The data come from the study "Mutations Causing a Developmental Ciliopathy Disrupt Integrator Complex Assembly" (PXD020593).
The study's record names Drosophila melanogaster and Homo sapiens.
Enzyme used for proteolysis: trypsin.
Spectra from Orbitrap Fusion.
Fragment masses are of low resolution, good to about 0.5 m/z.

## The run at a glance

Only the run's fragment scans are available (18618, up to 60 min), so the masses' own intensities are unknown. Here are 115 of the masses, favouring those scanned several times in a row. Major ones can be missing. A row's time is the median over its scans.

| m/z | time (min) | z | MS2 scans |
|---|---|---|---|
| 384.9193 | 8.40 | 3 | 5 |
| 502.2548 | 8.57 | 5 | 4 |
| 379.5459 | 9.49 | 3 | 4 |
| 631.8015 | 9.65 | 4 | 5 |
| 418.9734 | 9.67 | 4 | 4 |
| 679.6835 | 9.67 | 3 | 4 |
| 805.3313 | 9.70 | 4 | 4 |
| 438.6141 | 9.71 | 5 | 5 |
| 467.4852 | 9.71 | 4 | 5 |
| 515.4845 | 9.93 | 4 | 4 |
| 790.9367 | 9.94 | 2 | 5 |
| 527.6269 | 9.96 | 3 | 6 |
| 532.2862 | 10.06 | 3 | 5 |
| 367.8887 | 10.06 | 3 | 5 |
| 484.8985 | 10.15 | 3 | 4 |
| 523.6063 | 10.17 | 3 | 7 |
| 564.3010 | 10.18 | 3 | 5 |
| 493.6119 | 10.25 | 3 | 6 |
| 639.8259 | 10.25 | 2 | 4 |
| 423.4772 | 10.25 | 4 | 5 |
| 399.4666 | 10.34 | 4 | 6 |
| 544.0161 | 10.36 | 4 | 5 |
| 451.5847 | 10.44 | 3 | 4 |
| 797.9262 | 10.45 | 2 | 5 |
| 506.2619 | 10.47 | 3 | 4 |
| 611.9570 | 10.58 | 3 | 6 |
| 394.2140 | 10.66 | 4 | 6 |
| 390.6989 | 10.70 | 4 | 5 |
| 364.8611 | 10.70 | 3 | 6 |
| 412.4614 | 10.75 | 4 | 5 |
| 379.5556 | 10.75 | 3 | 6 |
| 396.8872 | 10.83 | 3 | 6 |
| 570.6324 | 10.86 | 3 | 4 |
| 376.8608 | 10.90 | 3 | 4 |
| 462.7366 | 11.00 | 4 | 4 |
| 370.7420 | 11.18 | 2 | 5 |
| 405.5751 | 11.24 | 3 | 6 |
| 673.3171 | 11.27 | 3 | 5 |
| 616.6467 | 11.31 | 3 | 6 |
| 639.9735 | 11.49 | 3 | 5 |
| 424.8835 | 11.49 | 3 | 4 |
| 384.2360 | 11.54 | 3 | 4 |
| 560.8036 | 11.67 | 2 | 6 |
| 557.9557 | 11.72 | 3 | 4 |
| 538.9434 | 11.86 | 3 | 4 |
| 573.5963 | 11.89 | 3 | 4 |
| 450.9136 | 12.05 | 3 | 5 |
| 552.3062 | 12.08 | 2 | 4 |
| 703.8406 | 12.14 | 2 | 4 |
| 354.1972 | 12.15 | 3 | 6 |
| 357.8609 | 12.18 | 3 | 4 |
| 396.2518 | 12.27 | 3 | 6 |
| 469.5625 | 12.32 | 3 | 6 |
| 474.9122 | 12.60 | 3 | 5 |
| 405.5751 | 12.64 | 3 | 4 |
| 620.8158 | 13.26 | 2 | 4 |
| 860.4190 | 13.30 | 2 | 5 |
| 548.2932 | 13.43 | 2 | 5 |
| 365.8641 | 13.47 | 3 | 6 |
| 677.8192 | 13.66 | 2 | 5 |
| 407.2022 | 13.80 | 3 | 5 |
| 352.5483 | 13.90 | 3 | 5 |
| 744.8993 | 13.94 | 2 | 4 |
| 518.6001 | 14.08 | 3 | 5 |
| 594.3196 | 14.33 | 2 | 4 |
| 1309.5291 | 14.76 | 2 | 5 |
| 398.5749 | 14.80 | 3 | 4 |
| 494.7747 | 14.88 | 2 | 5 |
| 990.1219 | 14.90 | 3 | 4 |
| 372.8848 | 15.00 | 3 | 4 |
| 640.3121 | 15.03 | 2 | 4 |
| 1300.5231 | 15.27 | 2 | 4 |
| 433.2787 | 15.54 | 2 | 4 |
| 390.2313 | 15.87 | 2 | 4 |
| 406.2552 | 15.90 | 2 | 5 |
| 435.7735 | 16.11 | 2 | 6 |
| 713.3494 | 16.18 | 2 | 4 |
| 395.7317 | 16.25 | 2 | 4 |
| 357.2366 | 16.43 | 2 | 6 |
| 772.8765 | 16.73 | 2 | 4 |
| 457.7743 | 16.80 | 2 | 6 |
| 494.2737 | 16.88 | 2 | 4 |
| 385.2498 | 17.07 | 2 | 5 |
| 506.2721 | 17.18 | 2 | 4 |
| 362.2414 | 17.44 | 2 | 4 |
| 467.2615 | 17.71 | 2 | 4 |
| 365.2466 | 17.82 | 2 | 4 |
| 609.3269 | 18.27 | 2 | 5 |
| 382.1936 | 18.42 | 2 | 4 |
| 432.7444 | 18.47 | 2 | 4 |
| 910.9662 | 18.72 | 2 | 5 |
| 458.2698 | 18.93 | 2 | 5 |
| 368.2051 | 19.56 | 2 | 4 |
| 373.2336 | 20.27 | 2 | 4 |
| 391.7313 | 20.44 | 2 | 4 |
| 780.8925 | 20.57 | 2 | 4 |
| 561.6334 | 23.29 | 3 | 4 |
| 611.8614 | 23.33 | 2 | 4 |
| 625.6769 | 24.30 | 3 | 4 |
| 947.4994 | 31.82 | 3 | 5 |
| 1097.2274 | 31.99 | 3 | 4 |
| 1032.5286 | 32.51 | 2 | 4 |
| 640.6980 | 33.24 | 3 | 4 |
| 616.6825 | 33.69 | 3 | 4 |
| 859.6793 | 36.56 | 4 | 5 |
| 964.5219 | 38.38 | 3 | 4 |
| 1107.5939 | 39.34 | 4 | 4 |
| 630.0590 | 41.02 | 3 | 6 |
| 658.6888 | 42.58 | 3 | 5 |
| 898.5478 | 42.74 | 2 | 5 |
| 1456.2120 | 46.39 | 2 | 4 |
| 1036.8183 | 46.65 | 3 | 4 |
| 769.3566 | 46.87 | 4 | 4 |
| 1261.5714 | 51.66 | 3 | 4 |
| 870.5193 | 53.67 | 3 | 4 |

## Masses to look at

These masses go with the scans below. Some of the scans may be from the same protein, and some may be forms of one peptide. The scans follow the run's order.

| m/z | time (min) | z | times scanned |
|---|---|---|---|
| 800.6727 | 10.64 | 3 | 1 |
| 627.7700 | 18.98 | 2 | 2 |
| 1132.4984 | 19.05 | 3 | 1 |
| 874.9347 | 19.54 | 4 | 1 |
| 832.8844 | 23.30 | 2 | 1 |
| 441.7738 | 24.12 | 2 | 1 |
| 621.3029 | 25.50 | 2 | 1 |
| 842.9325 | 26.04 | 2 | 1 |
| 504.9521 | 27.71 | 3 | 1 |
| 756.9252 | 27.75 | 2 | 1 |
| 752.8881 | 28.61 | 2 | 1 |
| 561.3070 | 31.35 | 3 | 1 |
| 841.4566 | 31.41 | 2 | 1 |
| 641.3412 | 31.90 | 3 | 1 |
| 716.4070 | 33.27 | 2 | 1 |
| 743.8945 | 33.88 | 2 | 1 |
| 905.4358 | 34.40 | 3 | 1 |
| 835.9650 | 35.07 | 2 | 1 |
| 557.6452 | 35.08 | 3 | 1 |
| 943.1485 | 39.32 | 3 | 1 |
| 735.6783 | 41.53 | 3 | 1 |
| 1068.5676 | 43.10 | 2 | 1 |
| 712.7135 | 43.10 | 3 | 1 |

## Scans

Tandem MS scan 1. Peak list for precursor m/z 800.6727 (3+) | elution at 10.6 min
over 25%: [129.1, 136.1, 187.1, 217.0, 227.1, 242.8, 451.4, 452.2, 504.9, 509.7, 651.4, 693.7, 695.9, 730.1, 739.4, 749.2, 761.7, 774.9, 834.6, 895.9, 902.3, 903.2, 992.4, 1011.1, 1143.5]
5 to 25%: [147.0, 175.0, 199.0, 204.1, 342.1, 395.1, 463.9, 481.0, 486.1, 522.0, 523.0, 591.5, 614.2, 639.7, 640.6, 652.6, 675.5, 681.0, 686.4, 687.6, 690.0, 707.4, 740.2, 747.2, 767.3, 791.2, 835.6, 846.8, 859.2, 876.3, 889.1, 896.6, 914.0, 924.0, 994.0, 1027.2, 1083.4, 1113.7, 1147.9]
Call: TDYTEGNAASATNTNTHETC[+57.0215]NK
Estimated confidence: 99%
Protein: Craniofacial development protein 1 (Yeti, Q8SXI2)
Peaks accounted for:
136.1  immonium Y
774.9  y14^2
129.1  y1-H2O
1011.1  y19^2
895.9  y17^2
217.0  b2
695.9  y12^2
651.4  y5
739.4  y13^2
992.4  b10-H2O
481.0  b4
767.3  y21^3
147.0  y1
199.0  b2-H2O
522.0  y4
889.1  y7
639.7  b13-H2O^2

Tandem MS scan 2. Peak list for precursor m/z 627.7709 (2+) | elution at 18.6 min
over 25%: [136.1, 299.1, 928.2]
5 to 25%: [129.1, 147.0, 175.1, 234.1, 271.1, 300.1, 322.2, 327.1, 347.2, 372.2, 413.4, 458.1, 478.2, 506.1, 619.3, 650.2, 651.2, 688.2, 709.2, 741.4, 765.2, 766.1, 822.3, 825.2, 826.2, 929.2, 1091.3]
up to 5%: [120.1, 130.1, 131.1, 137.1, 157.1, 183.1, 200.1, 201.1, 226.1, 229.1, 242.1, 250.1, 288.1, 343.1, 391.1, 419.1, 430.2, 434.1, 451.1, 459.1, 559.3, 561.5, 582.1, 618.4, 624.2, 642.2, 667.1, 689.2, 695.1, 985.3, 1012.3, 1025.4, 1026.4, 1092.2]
Call: YYYDGDMISK
Estimated confidence: 99%
Protein: DNA-binding protein Ets97D (Ets97D, Q04688)
Peaks accounted for:
299.1  a2
928.2  y8
929.2  y8+i
765.2  y7
650.2  y6
129.1  y1-H2O
327.1  b2
234.1  y2
1091.3  y9
147.0  y1
478.2  y4
347.2  y3
651.2  y6+i
766.1  y7+i
1092.2  y9+i

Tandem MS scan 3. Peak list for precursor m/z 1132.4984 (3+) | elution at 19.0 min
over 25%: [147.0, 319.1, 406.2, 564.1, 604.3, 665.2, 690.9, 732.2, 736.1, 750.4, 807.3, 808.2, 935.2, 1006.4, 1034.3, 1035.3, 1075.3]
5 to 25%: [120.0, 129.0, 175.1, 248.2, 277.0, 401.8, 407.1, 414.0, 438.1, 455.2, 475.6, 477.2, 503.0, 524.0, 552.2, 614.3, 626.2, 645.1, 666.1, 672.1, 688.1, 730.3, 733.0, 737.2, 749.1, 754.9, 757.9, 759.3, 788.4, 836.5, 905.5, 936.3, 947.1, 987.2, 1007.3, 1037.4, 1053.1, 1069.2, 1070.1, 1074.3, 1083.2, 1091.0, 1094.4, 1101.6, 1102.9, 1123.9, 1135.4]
Call: QQSQNYSESSFVDTSGDQGNTEAQAATSASATK
Estimated confidence: 90%
Protein: Modifier of mdg4 (mod(mdg4), Q86B87)
Peaks accounted for:
1034.3  b9-H2O
1006.4  y11
807.3  y9
665.2  y7
1035.3  b9-H2O+i
406.2  y4
935.2  y10
736.1  y8
732.2  b6-NH3
564.1  y6
319.1  y3
147.0  y1
808.2  y9+i
733.0  b6-NH3+i
1007.3  y11+i
749.1  b6
666.1  y7+i
737.2  y8+i
120.0  immonium F
129.0  y1-H2O or b2^2
248.2  y2
477.2  y5
936.3  y10+i
1135.4  y12
407.1  y4+i

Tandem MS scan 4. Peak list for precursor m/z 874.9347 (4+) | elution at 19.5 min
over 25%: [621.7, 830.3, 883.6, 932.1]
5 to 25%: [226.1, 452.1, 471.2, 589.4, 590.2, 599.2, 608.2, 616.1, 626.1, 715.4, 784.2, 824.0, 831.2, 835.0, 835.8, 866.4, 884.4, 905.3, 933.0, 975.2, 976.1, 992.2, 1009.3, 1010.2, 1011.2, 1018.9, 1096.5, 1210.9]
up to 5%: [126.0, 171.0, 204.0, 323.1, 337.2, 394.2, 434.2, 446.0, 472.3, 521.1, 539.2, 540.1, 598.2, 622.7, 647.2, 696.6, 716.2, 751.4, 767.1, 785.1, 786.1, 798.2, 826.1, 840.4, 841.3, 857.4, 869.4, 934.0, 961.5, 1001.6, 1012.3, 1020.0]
Call: GLTDNDPAPQPPQESSPPPAAPHVQQQQIPAQR
Estimated confidence: 99%
Protein: Modifier of mdg4 (mod(mdg4), Q86B87)
Peaks accounted for:
830.3  y23^3
932.1  y17^2
883.6  y16^2
621.7  y17^3
589.4  y16^3
471.2  y4
835.0  y15^2
715.4  y12^2
824.0  y23-H2O^3
905.3  y25^3
1018.9  y19^2
1009.3  b10
784.2  b8
866.4  b17^2
599.2  b6-NH3
616.1  b6
1096.5  y9
840.4  y7
472.3  y4+i
785.1  b8+i
171.0  b2

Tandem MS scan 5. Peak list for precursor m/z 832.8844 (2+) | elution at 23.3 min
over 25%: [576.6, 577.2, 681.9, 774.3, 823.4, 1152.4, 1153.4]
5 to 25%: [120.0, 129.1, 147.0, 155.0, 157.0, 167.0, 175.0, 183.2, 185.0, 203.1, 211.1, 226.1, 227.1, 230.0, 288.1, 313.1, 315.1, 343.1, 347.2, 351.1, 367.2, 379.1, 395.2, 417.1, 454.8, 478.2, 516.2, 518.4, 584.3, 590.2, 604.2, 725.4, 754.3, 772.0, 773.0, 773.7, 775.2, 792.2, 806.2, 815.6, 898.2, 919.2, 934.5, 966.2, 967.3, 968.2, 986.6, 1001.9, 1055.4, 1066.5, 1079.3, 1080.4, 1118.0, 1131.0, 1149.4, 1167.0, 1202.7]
Call: VMGEVTELMEENQR
Estimated confidence: 90%
Protein: High mobility group protein 2 (Hmg-2, Q9W2K8)
Peaks accounted for:
774.3  y13-H2O^2
175.0  y1
157.0  y1-H2O
1149.4  y9
806.2  y6
919.2  y7
417.1  b4 or y3
516.2  b5
203.1  a2
288.1  b3

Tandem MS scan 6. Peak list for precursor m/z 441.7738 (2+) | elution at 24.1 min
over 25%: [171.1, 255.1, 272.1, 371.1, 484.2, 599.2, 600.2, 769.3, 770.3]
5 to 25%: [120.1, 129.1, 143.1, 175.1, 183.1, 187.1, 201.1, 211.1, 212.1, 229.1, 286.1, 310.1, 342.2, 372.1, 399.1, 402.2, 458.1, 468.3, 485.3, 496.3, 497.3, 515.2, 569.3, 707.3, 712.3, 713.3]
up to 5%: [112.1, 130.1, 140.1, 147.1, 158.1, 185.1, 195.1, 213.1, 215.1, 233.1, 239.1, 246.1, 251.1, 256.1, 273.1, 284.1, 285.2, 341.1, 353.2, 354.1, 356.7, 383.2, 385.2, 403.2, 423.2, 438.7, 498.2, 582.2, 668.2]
Call: LGLDLVPR
Estimated confidence: 99%
Protein: Sponge, isoform E (spg, Q9VAS8) (or a close relative)
Peaks accounted for:
599.2  y5
484.2  y4
769.3  y7
272.1  y2
770.3  y7+i
371.1  y3
600.2  y5+i
171.1  b2
255.1  y2-NH3
712.3  y6
143.1  a2
485.3  y4+i
175.1  y1
713.3  y6+i
399.1  b4
372.1  y3+i
284.1  b3
582.2  y5-NH3
356.7  y6^2
158.1  y1-NH3
354.1  y3-NH3
385.2  y7^2
353.2  y3-H2O

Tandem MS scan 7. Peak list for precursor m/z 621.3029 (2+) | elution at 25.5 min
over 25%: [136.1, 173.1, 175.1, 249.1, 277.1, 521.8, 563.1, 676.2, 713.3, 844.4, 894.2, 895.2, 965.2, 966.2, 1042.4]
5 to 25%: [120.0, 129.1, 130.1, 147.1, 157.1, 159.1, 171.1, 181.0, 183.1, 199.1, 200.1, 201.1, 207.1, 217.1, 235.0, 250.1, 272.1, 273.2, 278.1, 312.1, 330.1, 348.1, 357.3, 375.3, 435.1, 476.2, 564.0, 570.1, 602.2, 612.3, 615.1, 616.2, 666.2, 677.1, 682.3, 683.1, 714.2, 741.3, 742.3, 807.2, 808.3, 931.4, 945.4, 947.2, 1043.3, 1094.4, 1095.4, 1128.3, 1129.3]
Call: LYASMLSWDR
Estimated confidence: 99%
Protein: Sponge, isoform E (spg, Q9VAS8)
Peaks accounted for:
965.2  y8
249.1  a2
136.1  immonium Y
894.2  y7
277.1  b2
966.2  y8+i
175.1  y1
676.2  y5
895.2  y7+i
563.1  y4
807.2  y6
1128.3  y9
677.1  y5+i
159.1  immonium W
1129.3  y9+i
612.3  p-H2O^2
330.1  b3-H2O
348.1  b3
808.3  y6+i
272.1  y2-H2O
476.2  y3
435.1  b4
564.0  y4+i

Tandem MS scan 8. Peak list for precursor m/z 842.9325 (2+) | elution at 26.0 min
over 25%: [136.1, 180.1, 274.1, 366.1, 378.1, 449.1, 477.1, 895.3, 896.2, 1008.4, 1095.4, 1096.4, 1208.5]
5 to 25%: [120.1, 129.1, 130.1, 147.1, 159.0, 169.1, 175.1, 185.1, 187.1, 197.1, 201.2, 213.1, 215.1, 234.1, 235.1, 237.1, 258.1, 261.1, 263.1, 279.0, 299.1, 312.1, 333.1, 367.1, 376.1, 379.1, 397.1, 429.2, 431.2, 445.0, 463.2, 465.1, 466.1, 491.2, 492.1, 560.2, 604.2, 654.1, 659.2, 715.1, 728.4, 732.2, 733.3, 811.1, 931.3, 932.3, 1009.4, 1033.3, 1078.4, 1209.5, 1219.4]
Call: VDYVISLYQTNDVR
Estimated confidence: 99%
Protein: Retrovirus-related Gag polyprotein from transposon 297 (gag, P20828)
Peaks accounted for:
1095.4  y9
378.1  b3
136.1  immonium Y
895.3  y7
1208.5  y10
1096.4  y9+i
274.1  y2
1008.4  y8
896.2  y7+i
477.1  b4
449.1  a4
604.2  y5
732.2  y6
1209.5  y10+i
215.1  b2
175.1  y1
1009.4  y8+i
733.3  y6+i
379.1  b3+i
715.1  y6-NH3
659.2  b6-H2O
1078.4  y9-NH3
187.1  a2

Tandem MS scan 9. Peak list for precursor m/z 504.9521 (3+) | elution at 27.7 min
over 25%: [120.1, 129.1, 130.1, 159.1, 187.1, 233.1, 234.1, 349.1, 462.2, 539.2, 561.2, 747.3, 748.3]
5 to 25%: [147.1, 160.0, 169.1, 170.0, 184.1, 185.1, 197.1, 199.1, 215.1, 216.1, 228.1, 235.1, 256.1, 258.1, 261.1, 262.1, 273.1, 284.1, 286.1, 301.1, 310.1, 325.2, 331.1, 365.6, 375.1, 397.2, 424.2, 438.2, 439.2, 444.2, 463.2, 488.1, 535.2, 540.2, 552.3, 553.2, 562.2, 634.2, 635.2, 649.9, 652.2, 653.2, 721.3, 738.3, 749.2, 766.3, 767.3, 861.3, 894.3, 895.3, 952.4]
Call: DVKPVLNWVLDSK
Estimated confidence: 99%
Protein: DNA-binding protein Ets97D (Ets97D, Q04688)
Peaks accounted for:
234.1  y2
462.2  y4
159.1  immonium W
129.1  y1-H2O
187.1  a2
747.3  y6
561.2  y5
539.2  b5
349.1  y3
748.3  y6+i
147.1  y1
766.3  b7
463.2  y4+i
652.2  b6
325.2  b3-H2O
197.1  b2-H2O
215.1  b2
562.2  y5+i
649.9  y11^2
861.3  y7
444.2  y4-H2O
540.2  b5+i
653.2  b6+i
952.4  b8
767.3  b7+i
331.1  y3-H2O

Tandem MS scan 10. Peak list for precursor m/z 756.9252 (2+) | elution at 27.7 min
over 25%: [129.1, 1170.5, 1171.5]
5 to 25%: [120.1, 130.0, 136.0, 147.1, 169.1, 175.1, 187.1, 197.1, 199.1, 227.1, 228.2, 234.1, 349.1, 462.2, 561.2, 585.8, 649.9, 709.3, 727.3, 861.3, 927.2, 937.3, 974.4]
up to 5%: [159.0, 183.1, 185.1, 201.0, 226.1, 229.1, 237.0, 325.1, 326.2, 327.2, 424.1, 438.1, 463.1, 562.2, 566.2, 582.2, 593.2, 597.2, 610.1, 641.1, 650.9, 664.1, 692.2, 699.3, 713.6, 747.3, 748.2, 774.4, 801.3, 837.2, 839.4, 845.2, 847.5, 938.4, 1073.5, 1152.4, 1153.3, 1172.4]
The same neutral mass as scan 9, at another charge and at about the same time. Recurring here: that scan's y1, y2, y3, y4, y5, y6, y7 and y11^2.
Call: DVKPVLNWVLDSK
Estimated confidence: 99%
Protein: DNA-binding protein Ets97D (Ets97D, Q04688)
Peaks accounted for:
129.1  y1-H2O
1170.5  y10
1171.5  y10+i
649.9  y11^2
187.1  a2
234.1  y2
974.4  y8
585.8  y10^2
147.1  y1
462.2  y4
197.1  b2-H2O
561.2  y5
349.1  y3
861.3  y7
326.2  b3-NH3
699.3  y12^2
159.0  immonium W
747.3  y6
325.1  b3-H2O
1073.5  y9

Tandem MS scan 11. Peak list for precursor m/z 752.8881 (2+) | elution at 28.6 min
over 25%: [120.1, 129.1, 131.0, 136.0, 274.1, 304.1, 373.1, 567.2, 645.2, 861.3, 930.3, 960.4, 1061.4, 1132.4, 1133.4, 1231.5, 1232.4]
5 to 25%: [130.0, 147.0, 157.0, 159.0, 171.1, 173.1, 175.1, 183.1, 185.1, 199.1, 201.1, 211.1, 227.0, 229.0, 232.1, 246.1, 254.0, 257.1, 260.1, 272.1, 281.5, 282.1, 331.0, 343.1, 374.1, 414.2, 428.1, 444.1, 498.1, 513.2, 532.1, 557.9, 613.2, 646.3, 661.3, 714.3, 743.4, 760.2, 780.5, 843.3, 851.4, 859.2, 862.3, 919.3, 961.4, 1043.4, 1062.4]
Call: IC[+57.0215]VATVTDILDER
Estimated confidence: 99%
Protein: Tumor-supressor protein (l(3)mbt, O76931)
Peaks accounted for:
274.1  b2
1132.4  y10
861.3  y7
1061.4  y9
304.1  y2
1231.5  y11
960.4  y8
373.1  b3
645.2  y5
1133.4  y10+i
1232.4  y11+i
175.1  y1
246.1  a2
862.3  y7+i
1062.4  y9+i
760.2  y6
961.4  y8+i
1043.4  y9-H2O
532.1  y4
646.3  y5+i
444.1  b4
157.0  y1-H2O
374.1  b3+i

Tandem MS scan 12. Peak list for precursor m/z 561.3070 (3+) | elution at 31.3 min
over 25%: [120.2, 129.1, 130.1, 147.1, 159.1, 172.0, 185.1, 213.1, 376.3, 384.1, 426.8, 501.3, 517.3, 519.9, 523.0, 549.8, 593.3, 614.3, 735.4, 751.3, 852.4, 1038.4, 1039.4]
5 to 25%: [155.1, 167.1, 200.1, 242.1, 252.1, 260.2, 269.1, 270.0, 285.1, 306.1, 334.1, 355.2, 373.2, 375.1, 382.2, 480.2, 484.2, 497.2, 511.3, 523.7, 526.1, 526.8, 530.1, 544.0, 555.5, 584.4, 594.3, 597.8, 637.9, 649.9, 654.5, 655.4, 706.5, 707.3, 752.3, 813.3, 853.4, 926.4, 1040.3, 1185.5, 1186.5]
Call: DPGNIFWTHLQLLK
Estimated confidence: 99%
Protein: DNA-binding protein Ets97D (Ets97D, Q04688)
Peaks accounted for:
185.1  a2
593.3  y9^2
523.0  y13^3
735.4  y12^2
852.4  y7
147.1  y1
519.9  y8^2
1038.4  y8
751.3  y6
213.1  b2
426.8  y7^2
614.3  y5
120.2  immonium F
376.3  y6^2
129.1  y1-H2O
1039.4  y8+i
159.1  immonium W
384.1  b4
501.3  y4
270.0  b3
649.9  y10^2
260.2  y2
853.4  y7+i
1185.5  y9
497.2  b5
373.2  y3
252.1  b3-H2O
555.5  p-H2O^3
355.2  y3-H2O
242.1  y2-H2O or a3
752.3  y6+i
484.2  y4-NH3
480.2  b5-NH3
1186.5  y9+i

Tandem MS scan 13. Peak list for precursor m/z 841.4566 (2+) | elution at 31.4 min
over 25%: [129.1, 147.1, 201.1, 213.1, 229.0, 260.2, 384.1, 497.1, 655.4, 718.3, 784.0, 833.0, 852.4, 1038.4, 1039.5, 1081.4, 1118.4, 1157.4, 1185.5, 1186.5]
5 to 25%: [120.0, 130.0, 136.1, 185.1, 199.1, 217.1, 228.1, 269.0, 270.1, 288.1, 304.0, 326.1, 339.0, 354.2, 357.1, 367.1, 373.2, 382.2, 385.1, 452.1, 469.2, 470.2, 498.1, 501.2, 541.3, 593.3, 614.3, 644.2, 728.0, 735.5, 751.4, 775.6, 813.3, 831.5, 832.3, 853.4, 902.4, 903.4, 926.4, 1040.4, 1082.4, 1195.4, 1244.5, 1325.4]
Same neutral mass as scan 12, at another charge and at about the same time. Recurring here: that scan's y4, y5, y6, y7, y8, y9, y9^2 and y12^2.
Call: DPGNIFWTHLQLLK
Estimated confidence: 99%
Protein: DNA-binding protein Ets97D (Ets97D, Q04688)
Peaks accounted for:
784.0  y13^2
1185.5  y9
384.1  b4
1038.4  y8
852.4  y7
1039.5  y8+i
497.1  b5
213.1  b2
147.1  y1
655.4  b11^2
129.1  y1-H2O
260.2  y2
1186.5  y9+i
185.1  a2
614.3  y5
501.2  y4
469.2  a5
385.1  b4+i
751.4  y6
120.0  immonium F
373.2  y3
735.5  y12^2
644.2  b6
498.1  b5+i
593.3  y9^2
813.3  b7-NH3
853.4  y7+i
367.1  b4-NH3

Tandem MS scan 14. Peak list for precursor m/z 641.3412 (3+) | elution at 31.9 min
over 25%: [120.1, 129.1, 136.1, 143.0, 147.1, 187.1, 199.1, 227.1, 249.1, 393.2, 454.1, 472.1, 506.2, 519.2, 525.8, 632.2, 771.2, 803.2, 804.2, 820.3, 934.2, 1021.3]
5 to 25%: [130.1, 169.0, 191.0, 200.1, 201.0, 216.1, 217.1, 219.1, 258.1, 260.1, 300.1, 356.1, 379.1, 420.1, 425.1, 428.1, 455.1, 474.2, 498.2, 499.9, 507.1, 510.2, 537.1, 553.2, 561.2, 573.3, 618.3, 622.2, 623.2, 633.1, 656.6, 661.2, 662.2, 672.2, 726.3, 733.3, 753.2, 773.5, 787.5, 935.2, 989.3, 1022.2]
Call: LLIGYDANELSTLVSEGK
Estimated confidence: 90%
Protein: DNA-binding protein Ets97D (Ets97D, Q04688)
Peaks accounted for:
136.1  immonium Y
147.1  y1
820.3  y8
199.1  a2
227.1  b2
632.2  y6
129.1  y1-H2O
519.2  y5
187.1  y2-NH3
420.1  y4
260.1  y5^2
733.3  y7
633.1  y6+i

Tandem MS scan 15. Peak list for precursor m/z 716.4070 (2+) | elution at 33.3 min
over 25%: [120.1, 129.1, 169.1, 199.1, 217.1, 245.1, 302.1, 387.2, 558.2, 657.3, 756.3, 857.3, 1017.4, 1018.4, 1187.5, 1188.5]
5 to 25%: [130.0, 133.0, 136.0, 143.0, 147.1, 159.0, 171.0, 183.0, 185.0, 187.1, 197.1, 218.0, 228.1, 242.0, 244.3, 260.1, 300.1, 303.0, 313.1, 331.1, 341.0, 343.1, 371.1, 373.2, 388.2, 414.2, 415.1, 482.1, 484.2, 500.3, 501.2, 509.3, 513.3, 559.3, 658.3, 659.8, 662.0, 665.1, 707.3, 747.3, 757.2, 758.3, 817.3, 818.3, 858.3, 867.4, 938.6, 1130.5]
Call: LMGLC[+57.0215]TVVGQLLK
Estimated confidence: 99%
Protein: LD24910p (Dmel\CG8010, Q9VWJ4)
Peaks accounted for:
217.1  a2
1017.4  y9
302.1  b3
857.3  y8
558.2  y5
1187.5  y11
657.3  y6
1018.4  y9+i
756.3  y7
1188.5  y11+i
245.1  b2
387.2  a4
858.3  y8+i
658.3  y6+i
147.1  y1
707.3  p-H2O^2
260.1  y2
559.3  y5+i
501.2  y4
509.3  y9^2
484.2  y4-NH3
415.1  b4
373.2  y3
659.8  y12^2
1130.5  y10
242.0  y2-H2O

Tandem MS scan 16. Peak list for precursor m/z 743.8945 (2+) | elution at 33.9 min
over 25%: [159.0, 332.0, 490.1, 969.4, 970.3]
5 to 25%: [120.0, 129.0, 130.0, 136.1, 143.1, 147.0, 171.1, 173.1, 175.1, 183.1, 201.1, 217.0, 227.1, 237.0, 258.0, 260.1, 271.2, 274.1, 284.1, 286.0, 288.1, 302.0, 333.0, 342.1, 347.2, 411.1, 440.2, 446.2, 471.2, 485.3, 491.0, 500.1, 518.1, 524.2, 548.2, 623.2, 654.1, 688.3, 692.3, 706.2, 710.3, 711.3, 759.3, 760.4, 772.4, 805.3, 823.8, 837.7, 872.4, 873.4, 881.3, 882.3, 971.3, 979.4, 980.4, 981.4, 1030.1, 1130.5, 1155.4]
Call: TDDWPLAEIVSIK
Estimated confidence: 99%
Protein: Histone acetyltransferase Tip60 (Tip60, Q960X4)
Peaks accounted for:
969.4  y9
332.0  b3
970.3  y9+i
159.0  immonium W
490.1  a4
485.3  y9^2
872.4  y8
759.3  y7
217.0  b2
518.1  b4
129.0  y1-H2O
688.3  y6
710.3  b6-H2O
147.0  y1
873.4  y8+i
760.4  y7+i
500.1  b4-H2O
446.2  y4
260.1  y2
347.2  y3

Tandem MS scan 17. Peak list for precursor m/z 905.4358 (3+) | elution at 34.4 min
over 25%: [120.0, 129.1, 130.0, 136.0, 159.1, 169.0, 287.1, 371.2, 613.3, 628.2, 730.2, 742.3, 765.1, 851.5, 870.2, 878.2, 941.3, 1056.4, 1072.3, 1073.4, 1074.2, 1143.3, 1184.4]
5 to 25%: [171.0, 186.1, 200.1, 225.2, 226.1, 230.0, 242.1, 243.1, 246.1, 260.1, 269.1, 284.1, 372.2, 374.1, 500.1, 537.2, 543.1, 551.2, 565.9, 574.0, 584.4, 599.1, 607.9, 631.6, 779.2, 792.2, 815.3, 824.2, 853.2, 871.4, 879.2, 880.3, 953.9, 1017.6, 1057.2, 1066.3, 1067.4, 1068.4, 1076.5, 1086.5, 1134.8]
Call: IGVC[+57.0215]LNYYTFWLQDAQELESHK
Estimated confidence: 99%
Protein: DNA-binding protein Ets97D (Ets97D, Q04688)
Peaks accounted for:
159.1  immonium W
120.0  immonium F
136.0  immonium Y
1056.4  y9
1184.4  y10
371.2  y3
742.3  y6
878.2  b14-H2O^2
130.0  y1-NH3
613.3  y5
941.3  y8
870.2  y7
284.1  y2
1057.2  y9+i
500.1  y4
1066.3  b9-H2O
186.1  y3^2
1086.5  y17^2
171.0  b2
543.1  b5
242.1  a3

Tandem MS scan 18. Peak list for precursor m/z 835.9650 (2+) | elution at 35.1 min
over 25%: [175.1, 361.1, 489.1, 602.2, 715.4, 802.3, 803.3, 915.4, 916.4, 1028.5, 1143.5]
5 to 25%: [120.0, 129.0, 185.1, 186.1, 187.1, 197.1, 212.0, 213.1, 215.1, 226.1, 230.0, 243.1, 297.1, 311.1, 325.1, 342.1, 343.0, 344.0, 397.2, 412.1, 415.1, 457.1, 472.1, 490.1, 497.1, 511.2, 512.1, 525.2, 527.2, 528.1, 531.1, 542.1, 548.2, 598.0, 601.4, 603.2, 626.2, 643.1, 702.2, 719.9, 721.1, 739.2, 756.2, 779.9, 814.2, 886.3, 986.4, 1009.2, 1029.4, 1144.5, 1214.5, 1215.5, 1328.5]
Call: LTQNADLLSLLQWR
Estimated confidence: 99%
Protein: Sponge, isoform E (spg, Q9VAS8)
Peaks accounted for:
802.3  y6
915.4  y7
1143.5  y9
602.2  y4
1028.5  y8
489.1  y3
916.4  y7+i
803.3  y6+i
361.1  y2
715.4  y5
175.1  y1
1214.5  y10
1144.5  y9+i
719.9  y12-H2O^2
1029.4  y8+i
215.1  b2
1328.5  y11
197.1  b2-H2O
528.1  b5
643.1  b6
325.1  b3-H2O
344.0  y2-NH3
626.2  b6-NH3
187.1  a2
457.1  b4
739.2  b7-NH3
511.2  b5-NH3
756.2  b7
1215.5  y10+i
603.2  y4+i
472.1  y3-NH3
490.1  y3+i

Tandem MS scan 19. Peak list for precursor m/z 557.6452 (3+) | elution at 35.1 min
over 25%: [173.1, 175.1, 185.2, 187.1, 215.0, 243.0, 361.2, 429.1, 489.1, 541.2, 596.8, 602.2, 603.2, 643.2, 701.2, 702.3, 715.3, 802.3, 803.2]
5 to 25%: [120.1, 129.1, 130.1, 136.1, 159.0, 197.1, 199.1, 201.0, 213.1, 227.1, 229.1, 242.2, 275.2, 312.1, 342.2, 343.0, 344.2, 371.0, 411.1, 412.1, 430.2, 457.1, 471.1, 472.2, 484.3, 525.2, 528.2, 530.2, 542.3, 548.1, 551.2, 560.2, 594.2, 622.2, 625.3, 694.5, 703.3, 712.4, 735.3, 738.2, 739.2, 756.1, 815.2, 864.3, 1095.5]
Same neutral mass as scan 18, at another charge and at about the same time. The peaks in common include that scan's b5, b6, y1, y2, y3, y4, y5 and y6.
Call: LTQNADLLSLLQWR
Estimated confidence: 99%
Protein: Sponge, isoform E (spg, Q9VAS8)
Peaks accounted for:
602.2  y4
802.3  y6
489.1  y3
643.2  b6
803.2  y6+i
603.2  y4+i
175.1  y1
715.3  y5
429.1  a4
361.2  y2
187.1  a2
215.0  b2
625.3  b6-H2O
197.1  b2-H2O
528.2  b5
159.0  immonium W
471.1  y3-H2O
343.0  b3 or y2-H2O
457.1  b4

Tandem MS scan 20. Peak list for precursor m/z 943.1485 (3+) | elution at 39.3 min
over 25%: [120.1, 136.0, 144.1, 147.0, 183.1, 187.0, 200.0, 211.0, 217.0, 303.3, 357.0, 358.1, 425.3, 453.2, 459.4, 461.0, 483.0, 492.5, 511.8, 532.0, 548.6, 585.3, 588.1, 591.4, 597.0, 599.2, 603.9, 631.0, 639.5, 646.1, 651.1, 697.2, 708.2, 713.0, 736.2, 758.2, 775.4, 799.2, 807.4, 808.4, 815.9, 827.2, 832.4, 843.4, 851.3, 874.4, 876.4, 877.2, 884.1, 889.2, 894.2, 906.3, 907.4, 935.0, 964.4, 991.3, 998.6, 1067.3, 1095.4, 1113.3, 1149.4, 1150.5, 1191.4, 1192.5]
Call: DVAAPIHLFLNPFPISPNC[+57.0215]FEIGMK
Estimated confidence: 90%
Protein: Tumor-supressor protein (l(3)mbt, O76931)
Peaks accounted for:
1095.4  y9
187.0  a2
697.2  y12^2
120.1  immonium F
357.0  b4
998.6  y8
964.4  b9
884.1  y7
147.0  y1

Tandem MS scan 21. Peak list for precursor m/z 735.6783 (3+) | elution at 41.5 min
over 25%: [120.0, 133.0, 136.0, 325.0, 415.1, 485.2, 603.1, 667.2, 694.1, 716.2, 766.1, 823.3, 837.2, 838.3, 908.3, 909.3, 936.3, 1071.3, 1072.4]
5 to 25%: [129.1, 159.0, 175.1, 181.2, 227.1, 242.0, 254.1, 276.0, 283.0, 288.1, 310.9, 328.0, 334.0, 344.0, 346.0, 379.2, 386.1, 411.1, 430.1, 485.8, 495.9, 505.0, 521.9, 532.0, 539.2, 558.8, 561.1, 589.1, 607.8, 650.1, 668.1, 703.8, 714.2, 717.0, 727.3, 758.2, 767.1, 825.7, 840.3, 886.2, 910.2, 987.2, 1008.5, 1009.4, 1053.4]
Call: DC[+57.0215]GGAAAILGTFYAAVQC[+57.0215]GFR
Estimated confidence: 99%
Protein: AT31511p (grsm, Q8IH82)
Peaks accounted for:
837.2  y7
120.0  immonium F
908.3  y8
136.0  immonium Y
1071.3  y9
716.2  b8
766.1  y6
667.2  y5
909.3  y8+i
1072.4  y9+i
838.3  y7+i
485.2  b11-H2O^2
603.1  b7
539.2  y4
175.1  y1
379.2  y3
276.0  b2
717.0  b8+i
558.8  b12-H2O^2
668.1  y5+i
1053.4  y9-H2O
767.1  y6+i
886.2  b10

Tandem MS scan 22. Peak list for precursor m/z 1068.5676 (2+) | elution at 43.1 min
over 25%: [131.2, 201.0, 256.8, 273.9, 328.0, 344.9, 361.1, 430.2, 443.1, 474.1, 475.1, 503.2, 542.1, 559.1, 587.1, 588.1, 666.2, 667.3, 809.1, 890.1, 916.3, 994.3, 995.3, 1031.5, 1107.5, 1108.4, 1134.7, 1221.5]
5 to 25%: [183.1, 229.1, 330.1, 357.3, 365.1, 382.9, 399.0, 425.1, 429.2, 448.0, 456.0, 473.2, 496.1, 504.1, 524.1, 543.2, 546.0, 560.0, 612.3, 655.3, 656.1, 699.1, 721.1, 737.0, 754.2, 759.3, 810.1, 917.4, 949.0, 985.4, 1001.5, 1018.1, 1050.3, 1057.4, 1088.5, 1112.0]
Call: LC[+57.0215]AEILSEILSQLYDLQK
Estimated confidence: 99%
Protein: Sponge, isoform E (spg, Q9VAS8)
Peaks accounted for:
474.1  b4
1107.5  y9
503.2  y4
916.3  b8
587.1  b5
273.9  b2
344.9  b3
994.3  y8
666.2  y5
995.3  y8+i
1108.4  y9+i
559.1  a5
504.1  y4+i
759.3  a7
456.0  b4-H2O
917.4  b8+i

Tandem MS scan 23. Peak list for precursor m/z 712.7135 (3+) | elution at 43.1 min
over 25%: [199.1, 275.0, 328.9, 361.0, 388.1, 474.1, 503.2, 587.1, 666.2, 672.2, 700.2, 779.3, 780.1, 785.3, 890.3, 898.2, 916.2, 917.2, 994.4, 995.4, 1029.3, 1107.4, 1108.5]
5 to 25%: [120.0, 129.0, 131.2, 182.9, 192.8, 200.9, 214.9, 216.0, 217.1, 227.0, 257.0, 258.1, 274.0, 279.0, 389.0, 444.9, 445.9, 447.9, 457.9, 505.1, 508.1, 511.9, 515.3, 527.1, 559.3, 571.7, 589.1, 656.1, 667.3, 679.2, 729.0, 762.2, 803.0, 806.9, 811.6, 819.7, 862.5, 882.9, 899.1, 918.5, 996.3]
Same neutral mass as scan 22, at another charge and at about the same time. The peaks in common include that scan's b2, b4, b5, b8, y4, y5, y8 and y9.
Call: LC[+57.0215]AEILSEILSQLYDLQK
Estimated confidence: 99%
Protein: Sponge, isoform E (spg, Q9VAS8)
Peaks accounted for:
994.4  y8
779.3  y6
666.2  y5
916.2  b8
503.2  y4
898.2  b8-H2O
474.1  b4
890.3  y7-NH3
700.2  b6
587.1  b5
1107.4  y9
672.2  a6
1029.3  b9
1108.5  y9+i
917.2  b8+i
275.0  y2
388.1  y3
780.1  y6+i
667.3  y5+i
274.0  b2
257.0  y2-H2O or b2-NH3
679.2  b12^2
515.3  b9^2
571.7  b10^2
899.1  b8-H2O+i

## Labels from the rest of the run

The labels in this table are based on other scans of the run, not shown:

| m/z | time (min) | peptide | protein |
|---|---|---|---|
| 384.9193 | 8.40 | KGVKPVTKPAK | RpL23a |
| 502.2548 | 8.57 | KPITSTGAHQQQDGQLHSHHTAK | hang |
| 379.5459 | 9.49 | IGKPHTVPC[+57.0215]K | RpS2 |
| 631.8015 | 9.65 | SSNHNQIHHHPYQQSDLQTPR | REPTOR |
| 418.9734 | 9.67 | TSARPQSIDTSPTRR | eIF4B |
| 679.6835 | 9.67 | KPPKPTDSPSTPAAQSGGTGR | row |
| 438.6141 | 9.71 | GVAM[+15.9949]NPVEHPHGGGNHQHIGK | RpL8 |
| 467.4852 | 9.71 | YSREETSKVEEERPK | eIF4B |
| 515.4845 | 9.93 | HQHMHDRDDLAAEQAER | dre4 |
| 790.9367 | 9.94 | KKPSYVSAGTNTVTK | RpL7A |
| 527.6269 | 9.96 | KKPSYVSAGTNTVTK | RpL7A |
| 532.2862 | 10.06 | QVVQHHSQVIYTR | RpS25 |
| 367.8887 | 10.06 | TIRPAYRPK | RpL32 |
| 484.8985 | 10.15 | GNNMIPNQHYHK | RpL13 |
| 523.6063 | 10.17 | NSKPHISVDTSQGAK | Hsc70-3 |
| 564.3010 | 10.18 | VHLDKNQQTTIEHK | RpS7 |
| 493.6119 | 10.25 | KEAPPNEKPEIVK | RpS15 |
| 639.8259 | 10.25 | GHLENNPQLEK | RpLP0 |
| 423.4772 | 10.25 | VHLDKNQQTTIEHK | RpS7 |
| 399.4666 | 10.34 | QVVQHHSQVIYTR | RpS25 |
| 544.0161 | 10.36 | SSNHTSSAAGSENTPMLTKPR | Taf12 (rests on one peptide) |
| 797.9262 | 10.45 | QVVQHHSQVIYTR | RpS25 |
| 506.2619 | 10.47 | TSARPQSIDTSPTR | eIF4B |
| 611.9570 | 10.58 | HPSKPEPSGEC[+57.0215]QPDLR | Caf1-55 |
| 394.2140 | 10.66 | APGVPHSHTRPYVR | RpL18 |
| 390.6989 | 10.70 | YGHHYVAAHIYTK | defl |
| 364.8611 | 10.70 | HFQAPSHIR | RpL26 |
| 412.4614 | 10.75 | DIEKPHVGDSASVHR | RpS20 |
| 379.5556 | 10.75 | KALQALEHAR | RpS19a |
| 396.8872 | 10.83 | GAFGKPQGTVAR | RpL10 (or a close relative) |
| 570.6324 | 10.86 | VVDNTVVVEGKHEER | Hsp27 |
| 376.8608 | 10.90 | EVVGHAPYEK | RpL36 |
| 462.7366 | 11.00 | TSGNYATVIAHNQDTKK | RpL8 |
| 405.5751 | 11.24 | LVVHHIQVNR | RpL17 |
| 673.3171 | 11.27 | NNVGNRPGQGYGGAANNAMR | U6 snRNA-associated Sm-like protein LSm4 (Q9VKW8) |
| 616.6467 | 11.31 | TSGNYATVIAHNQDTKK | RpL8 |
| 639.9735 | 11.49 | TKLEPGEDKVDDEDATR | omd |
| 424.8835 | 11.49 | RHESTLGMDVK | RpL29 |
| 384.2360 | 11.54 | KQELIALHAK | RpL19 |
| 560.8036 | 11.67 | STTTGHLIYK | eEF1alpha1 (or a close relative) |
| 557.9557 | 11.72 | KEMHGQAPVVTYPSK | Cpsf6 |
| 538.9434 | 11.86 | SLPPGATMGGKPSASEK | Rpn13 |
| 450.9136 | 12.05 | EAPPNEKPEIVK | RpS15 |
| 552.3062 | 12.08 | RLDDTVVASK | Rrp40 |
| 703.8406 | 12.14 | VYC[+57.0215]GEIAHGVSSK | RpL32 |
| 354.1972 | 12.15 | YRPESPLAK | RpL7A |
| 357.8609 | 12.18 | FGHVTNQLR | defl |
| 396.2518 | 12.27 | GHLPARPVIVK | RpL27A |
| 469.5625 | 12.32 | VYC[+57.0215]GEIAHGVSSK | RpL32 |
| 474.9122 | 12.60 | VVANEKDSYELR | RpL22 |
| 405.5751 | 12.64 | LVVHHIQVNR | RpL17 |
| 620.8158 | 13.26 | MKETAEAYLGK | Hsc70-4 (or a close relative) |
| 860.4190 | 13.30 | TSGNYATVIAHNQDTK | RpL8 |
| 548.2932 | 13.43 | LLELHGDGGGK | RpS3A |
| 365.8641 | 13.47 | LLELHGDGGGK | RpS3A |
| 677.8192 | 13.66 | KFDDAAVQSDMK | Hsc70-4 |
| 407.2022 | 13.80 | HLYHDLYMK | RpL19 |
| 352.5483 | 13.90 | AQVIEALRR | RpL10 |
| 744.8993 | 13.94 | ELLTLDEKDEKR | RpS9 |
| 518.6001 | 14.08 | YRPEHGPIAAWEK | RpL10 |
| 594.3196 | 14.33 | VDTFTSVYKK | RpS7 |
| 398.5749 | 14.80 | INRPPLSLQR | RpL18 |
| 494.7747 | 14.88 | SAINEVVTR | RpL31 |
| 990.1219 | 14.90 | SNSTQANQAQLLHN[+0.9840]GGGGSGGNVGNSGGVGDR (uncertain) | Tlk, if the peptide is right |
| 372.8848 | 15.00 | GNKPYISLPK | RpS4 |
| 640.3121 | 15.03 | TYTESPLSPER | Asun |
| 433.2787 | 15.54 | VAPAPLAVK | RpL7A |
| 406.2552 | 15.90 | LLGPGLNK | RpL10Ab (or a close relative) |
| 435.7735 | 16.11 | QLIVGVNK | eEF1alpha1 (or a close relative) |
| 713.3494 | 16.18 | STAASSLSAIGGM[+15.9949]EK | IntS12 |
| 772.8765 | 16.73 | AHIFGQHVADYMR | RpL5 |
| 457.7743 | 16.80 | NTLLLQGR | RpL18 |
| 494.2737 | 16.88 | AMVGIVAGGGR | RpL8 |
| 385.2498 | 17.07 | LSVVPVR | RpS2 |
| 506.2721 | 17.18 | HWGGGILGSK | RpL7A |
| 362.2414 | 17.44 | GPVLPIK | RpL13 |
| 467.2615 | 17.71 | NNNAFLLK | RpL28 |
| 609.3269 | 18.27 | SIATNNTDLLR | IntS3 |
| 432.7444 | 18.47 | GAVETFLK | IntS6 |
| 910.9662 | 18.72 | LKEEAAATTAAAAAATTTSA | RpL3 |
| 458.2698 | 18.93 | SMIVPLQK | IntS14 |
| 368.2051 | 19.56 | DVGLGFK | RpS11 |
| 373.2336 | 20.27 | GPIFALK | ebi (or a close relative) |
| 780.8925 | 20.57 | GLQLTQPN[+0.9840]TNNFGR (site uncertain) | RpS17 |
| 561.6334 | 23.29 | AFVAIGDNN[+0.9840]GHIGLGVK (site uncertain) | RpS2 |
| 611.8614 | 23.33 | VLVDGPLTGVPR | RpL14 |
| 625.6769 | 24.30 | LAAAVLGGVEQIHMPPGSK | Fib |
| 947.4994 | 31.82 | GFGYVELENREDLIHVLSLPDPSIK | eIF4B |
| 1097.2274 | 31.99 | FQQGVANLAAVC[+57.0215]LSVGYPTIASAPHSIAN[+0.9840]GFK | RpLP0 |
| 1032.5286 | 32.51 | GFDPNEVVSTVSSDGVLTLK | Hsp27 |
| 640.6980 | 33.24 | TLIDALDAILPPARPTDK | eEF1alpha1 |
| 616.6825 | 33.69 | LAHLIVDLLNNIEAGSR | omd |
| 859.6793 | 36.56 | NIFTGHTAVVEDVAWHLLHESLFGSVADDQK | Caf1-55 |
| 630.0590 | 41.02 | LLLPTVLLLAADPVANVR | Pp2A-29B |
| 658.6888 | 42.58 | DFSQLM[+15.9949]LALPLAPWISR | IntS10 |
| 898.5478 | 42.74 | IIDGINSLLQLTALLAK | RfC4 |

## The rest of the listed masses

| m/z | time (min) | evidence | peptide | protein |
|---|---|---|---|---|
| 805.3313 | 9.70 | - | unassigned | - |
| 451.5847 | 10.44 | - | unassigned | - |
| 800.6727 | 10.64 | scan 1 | TDYTEGNAASATNTNTHETC[+57.0215]NK | Yeti |
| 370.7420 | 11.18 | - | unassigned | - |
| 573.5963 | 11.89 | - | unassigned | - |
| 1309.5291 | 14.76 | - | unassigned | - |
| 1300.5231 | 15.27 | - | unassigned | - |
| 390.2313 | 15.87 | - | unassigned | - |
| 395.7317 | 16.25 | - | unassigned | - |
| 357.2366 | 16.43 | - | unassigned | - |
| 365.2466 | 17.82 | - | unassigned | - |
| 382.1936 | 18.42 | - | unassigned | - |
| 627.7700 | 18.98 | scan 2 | YYYDGDMISK | Ets97D |
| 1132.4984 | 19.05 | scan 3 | QQSQNYSESSFVDTSGDQGNTEAQAATSASATK | mod(mdg4) |
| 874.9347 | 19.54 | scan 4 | GLTDNDPAPQPPQESSPPPAAPHVQQQQIPAQR | mod(mdg4) |
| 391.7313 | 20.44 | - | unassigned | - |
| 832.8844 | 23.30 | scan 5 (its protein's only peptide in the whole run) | VMGEVTELMEENQR | Hmg-2 (rests on one peptide) |
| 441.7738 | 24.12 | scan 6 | LGLDLVPR | spg (or a close relative) |
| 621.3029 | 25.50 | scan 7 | LYASMLSWDR | spg |
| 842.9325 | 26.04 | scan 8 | VDYVISLYQTNDVR | gag |
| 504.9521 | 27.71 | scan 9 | DVKPVLNWVLDSK | Ets97D |
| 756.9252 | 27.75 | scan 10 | DVKPVLNWVLDSK | Ets97D |
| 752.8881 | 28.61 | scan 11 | IC[+57.0215]VATVTDILDER | l(3)mbt |
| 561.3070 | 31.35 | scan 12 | DPGNIFWTHLQLLK | Ets97D |
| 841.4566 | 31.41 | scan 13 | DPGNIFWTHLQLLK | Ets97D |
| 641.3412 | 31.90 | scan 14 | LLIGYDANELSTLVSEGK | Ets97D |
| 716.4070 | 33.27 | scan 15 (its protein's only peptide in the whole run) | LMGLC[+57.0215]TVVGQLLK | LD24910p (Q9VWJ4) (rests on one peptide) |
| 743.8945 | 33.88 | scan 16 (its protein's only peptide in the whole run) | TDDWPLAEIVSIK | Tip60 (rests on one peptide) |
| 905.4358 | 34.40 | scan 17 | IGVC[+57.0215]LNYYTFWLQDAQELESHK | Ets97D |
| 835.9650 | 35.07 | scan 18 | LTQNADLLSLLQWR | spg |
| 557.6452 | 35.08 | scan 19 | LTQNADLLSLLQWR | spg |
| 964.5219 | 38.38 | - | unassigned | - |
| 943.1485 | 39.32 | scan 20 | DVAAPIHLFLNPFPISPNC[+57.0215]FEIGMK | l(3)mbt |
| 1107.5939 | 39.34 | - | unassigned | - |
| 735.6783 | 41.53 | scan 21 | DC[+57.0215]GGAAAILGTFYAAVQC[+57.0215]GFR | grsm |
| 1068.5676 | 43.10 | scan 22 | LC[+57.0215]AEILSEILSQLYDLQK | spg |
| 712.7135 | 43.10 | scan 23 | LC[+57.0215]AEILSEILSQLYDLQK | spg |
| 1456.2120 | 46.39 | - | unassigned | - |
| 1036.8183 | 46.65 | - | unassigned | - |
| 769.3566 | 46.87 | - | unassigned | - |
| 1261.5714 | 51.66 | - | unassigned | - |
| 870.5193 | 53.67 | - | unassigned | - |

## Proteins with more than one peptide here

- Scans 2, 9, 10, 12, 13, 14 and 17: 5 peptides of DNA-binding protein Ets97D (Ets97D, Q04688). These scans cover residues 67-88, 176-188, 253-266, 406-415 and 431-448 of its 464 residues.
- Scans 3 and 4: 2 peptides of Modifier of mdg4 (mod(mdg4), Q86B87). These scans cover residues 115-147 and 379-411 of its 610 residues.
- Scans 6, 7, 18, 19, 22 and 23: 4 peptides of Sponge, isoform E (spg, Q9VAS8). These scans cover residues 144-151, 594-607, 865-882 and 1243-1252 of its 2187 residues. 1 of the peptides could also come from a close relative.
- Scans 11 and 20: 2 peptides of Tumor-supressor protein (l(3)mbt, O76931). These scans cover residues 831-855 and 977-989 of its 1477 residues.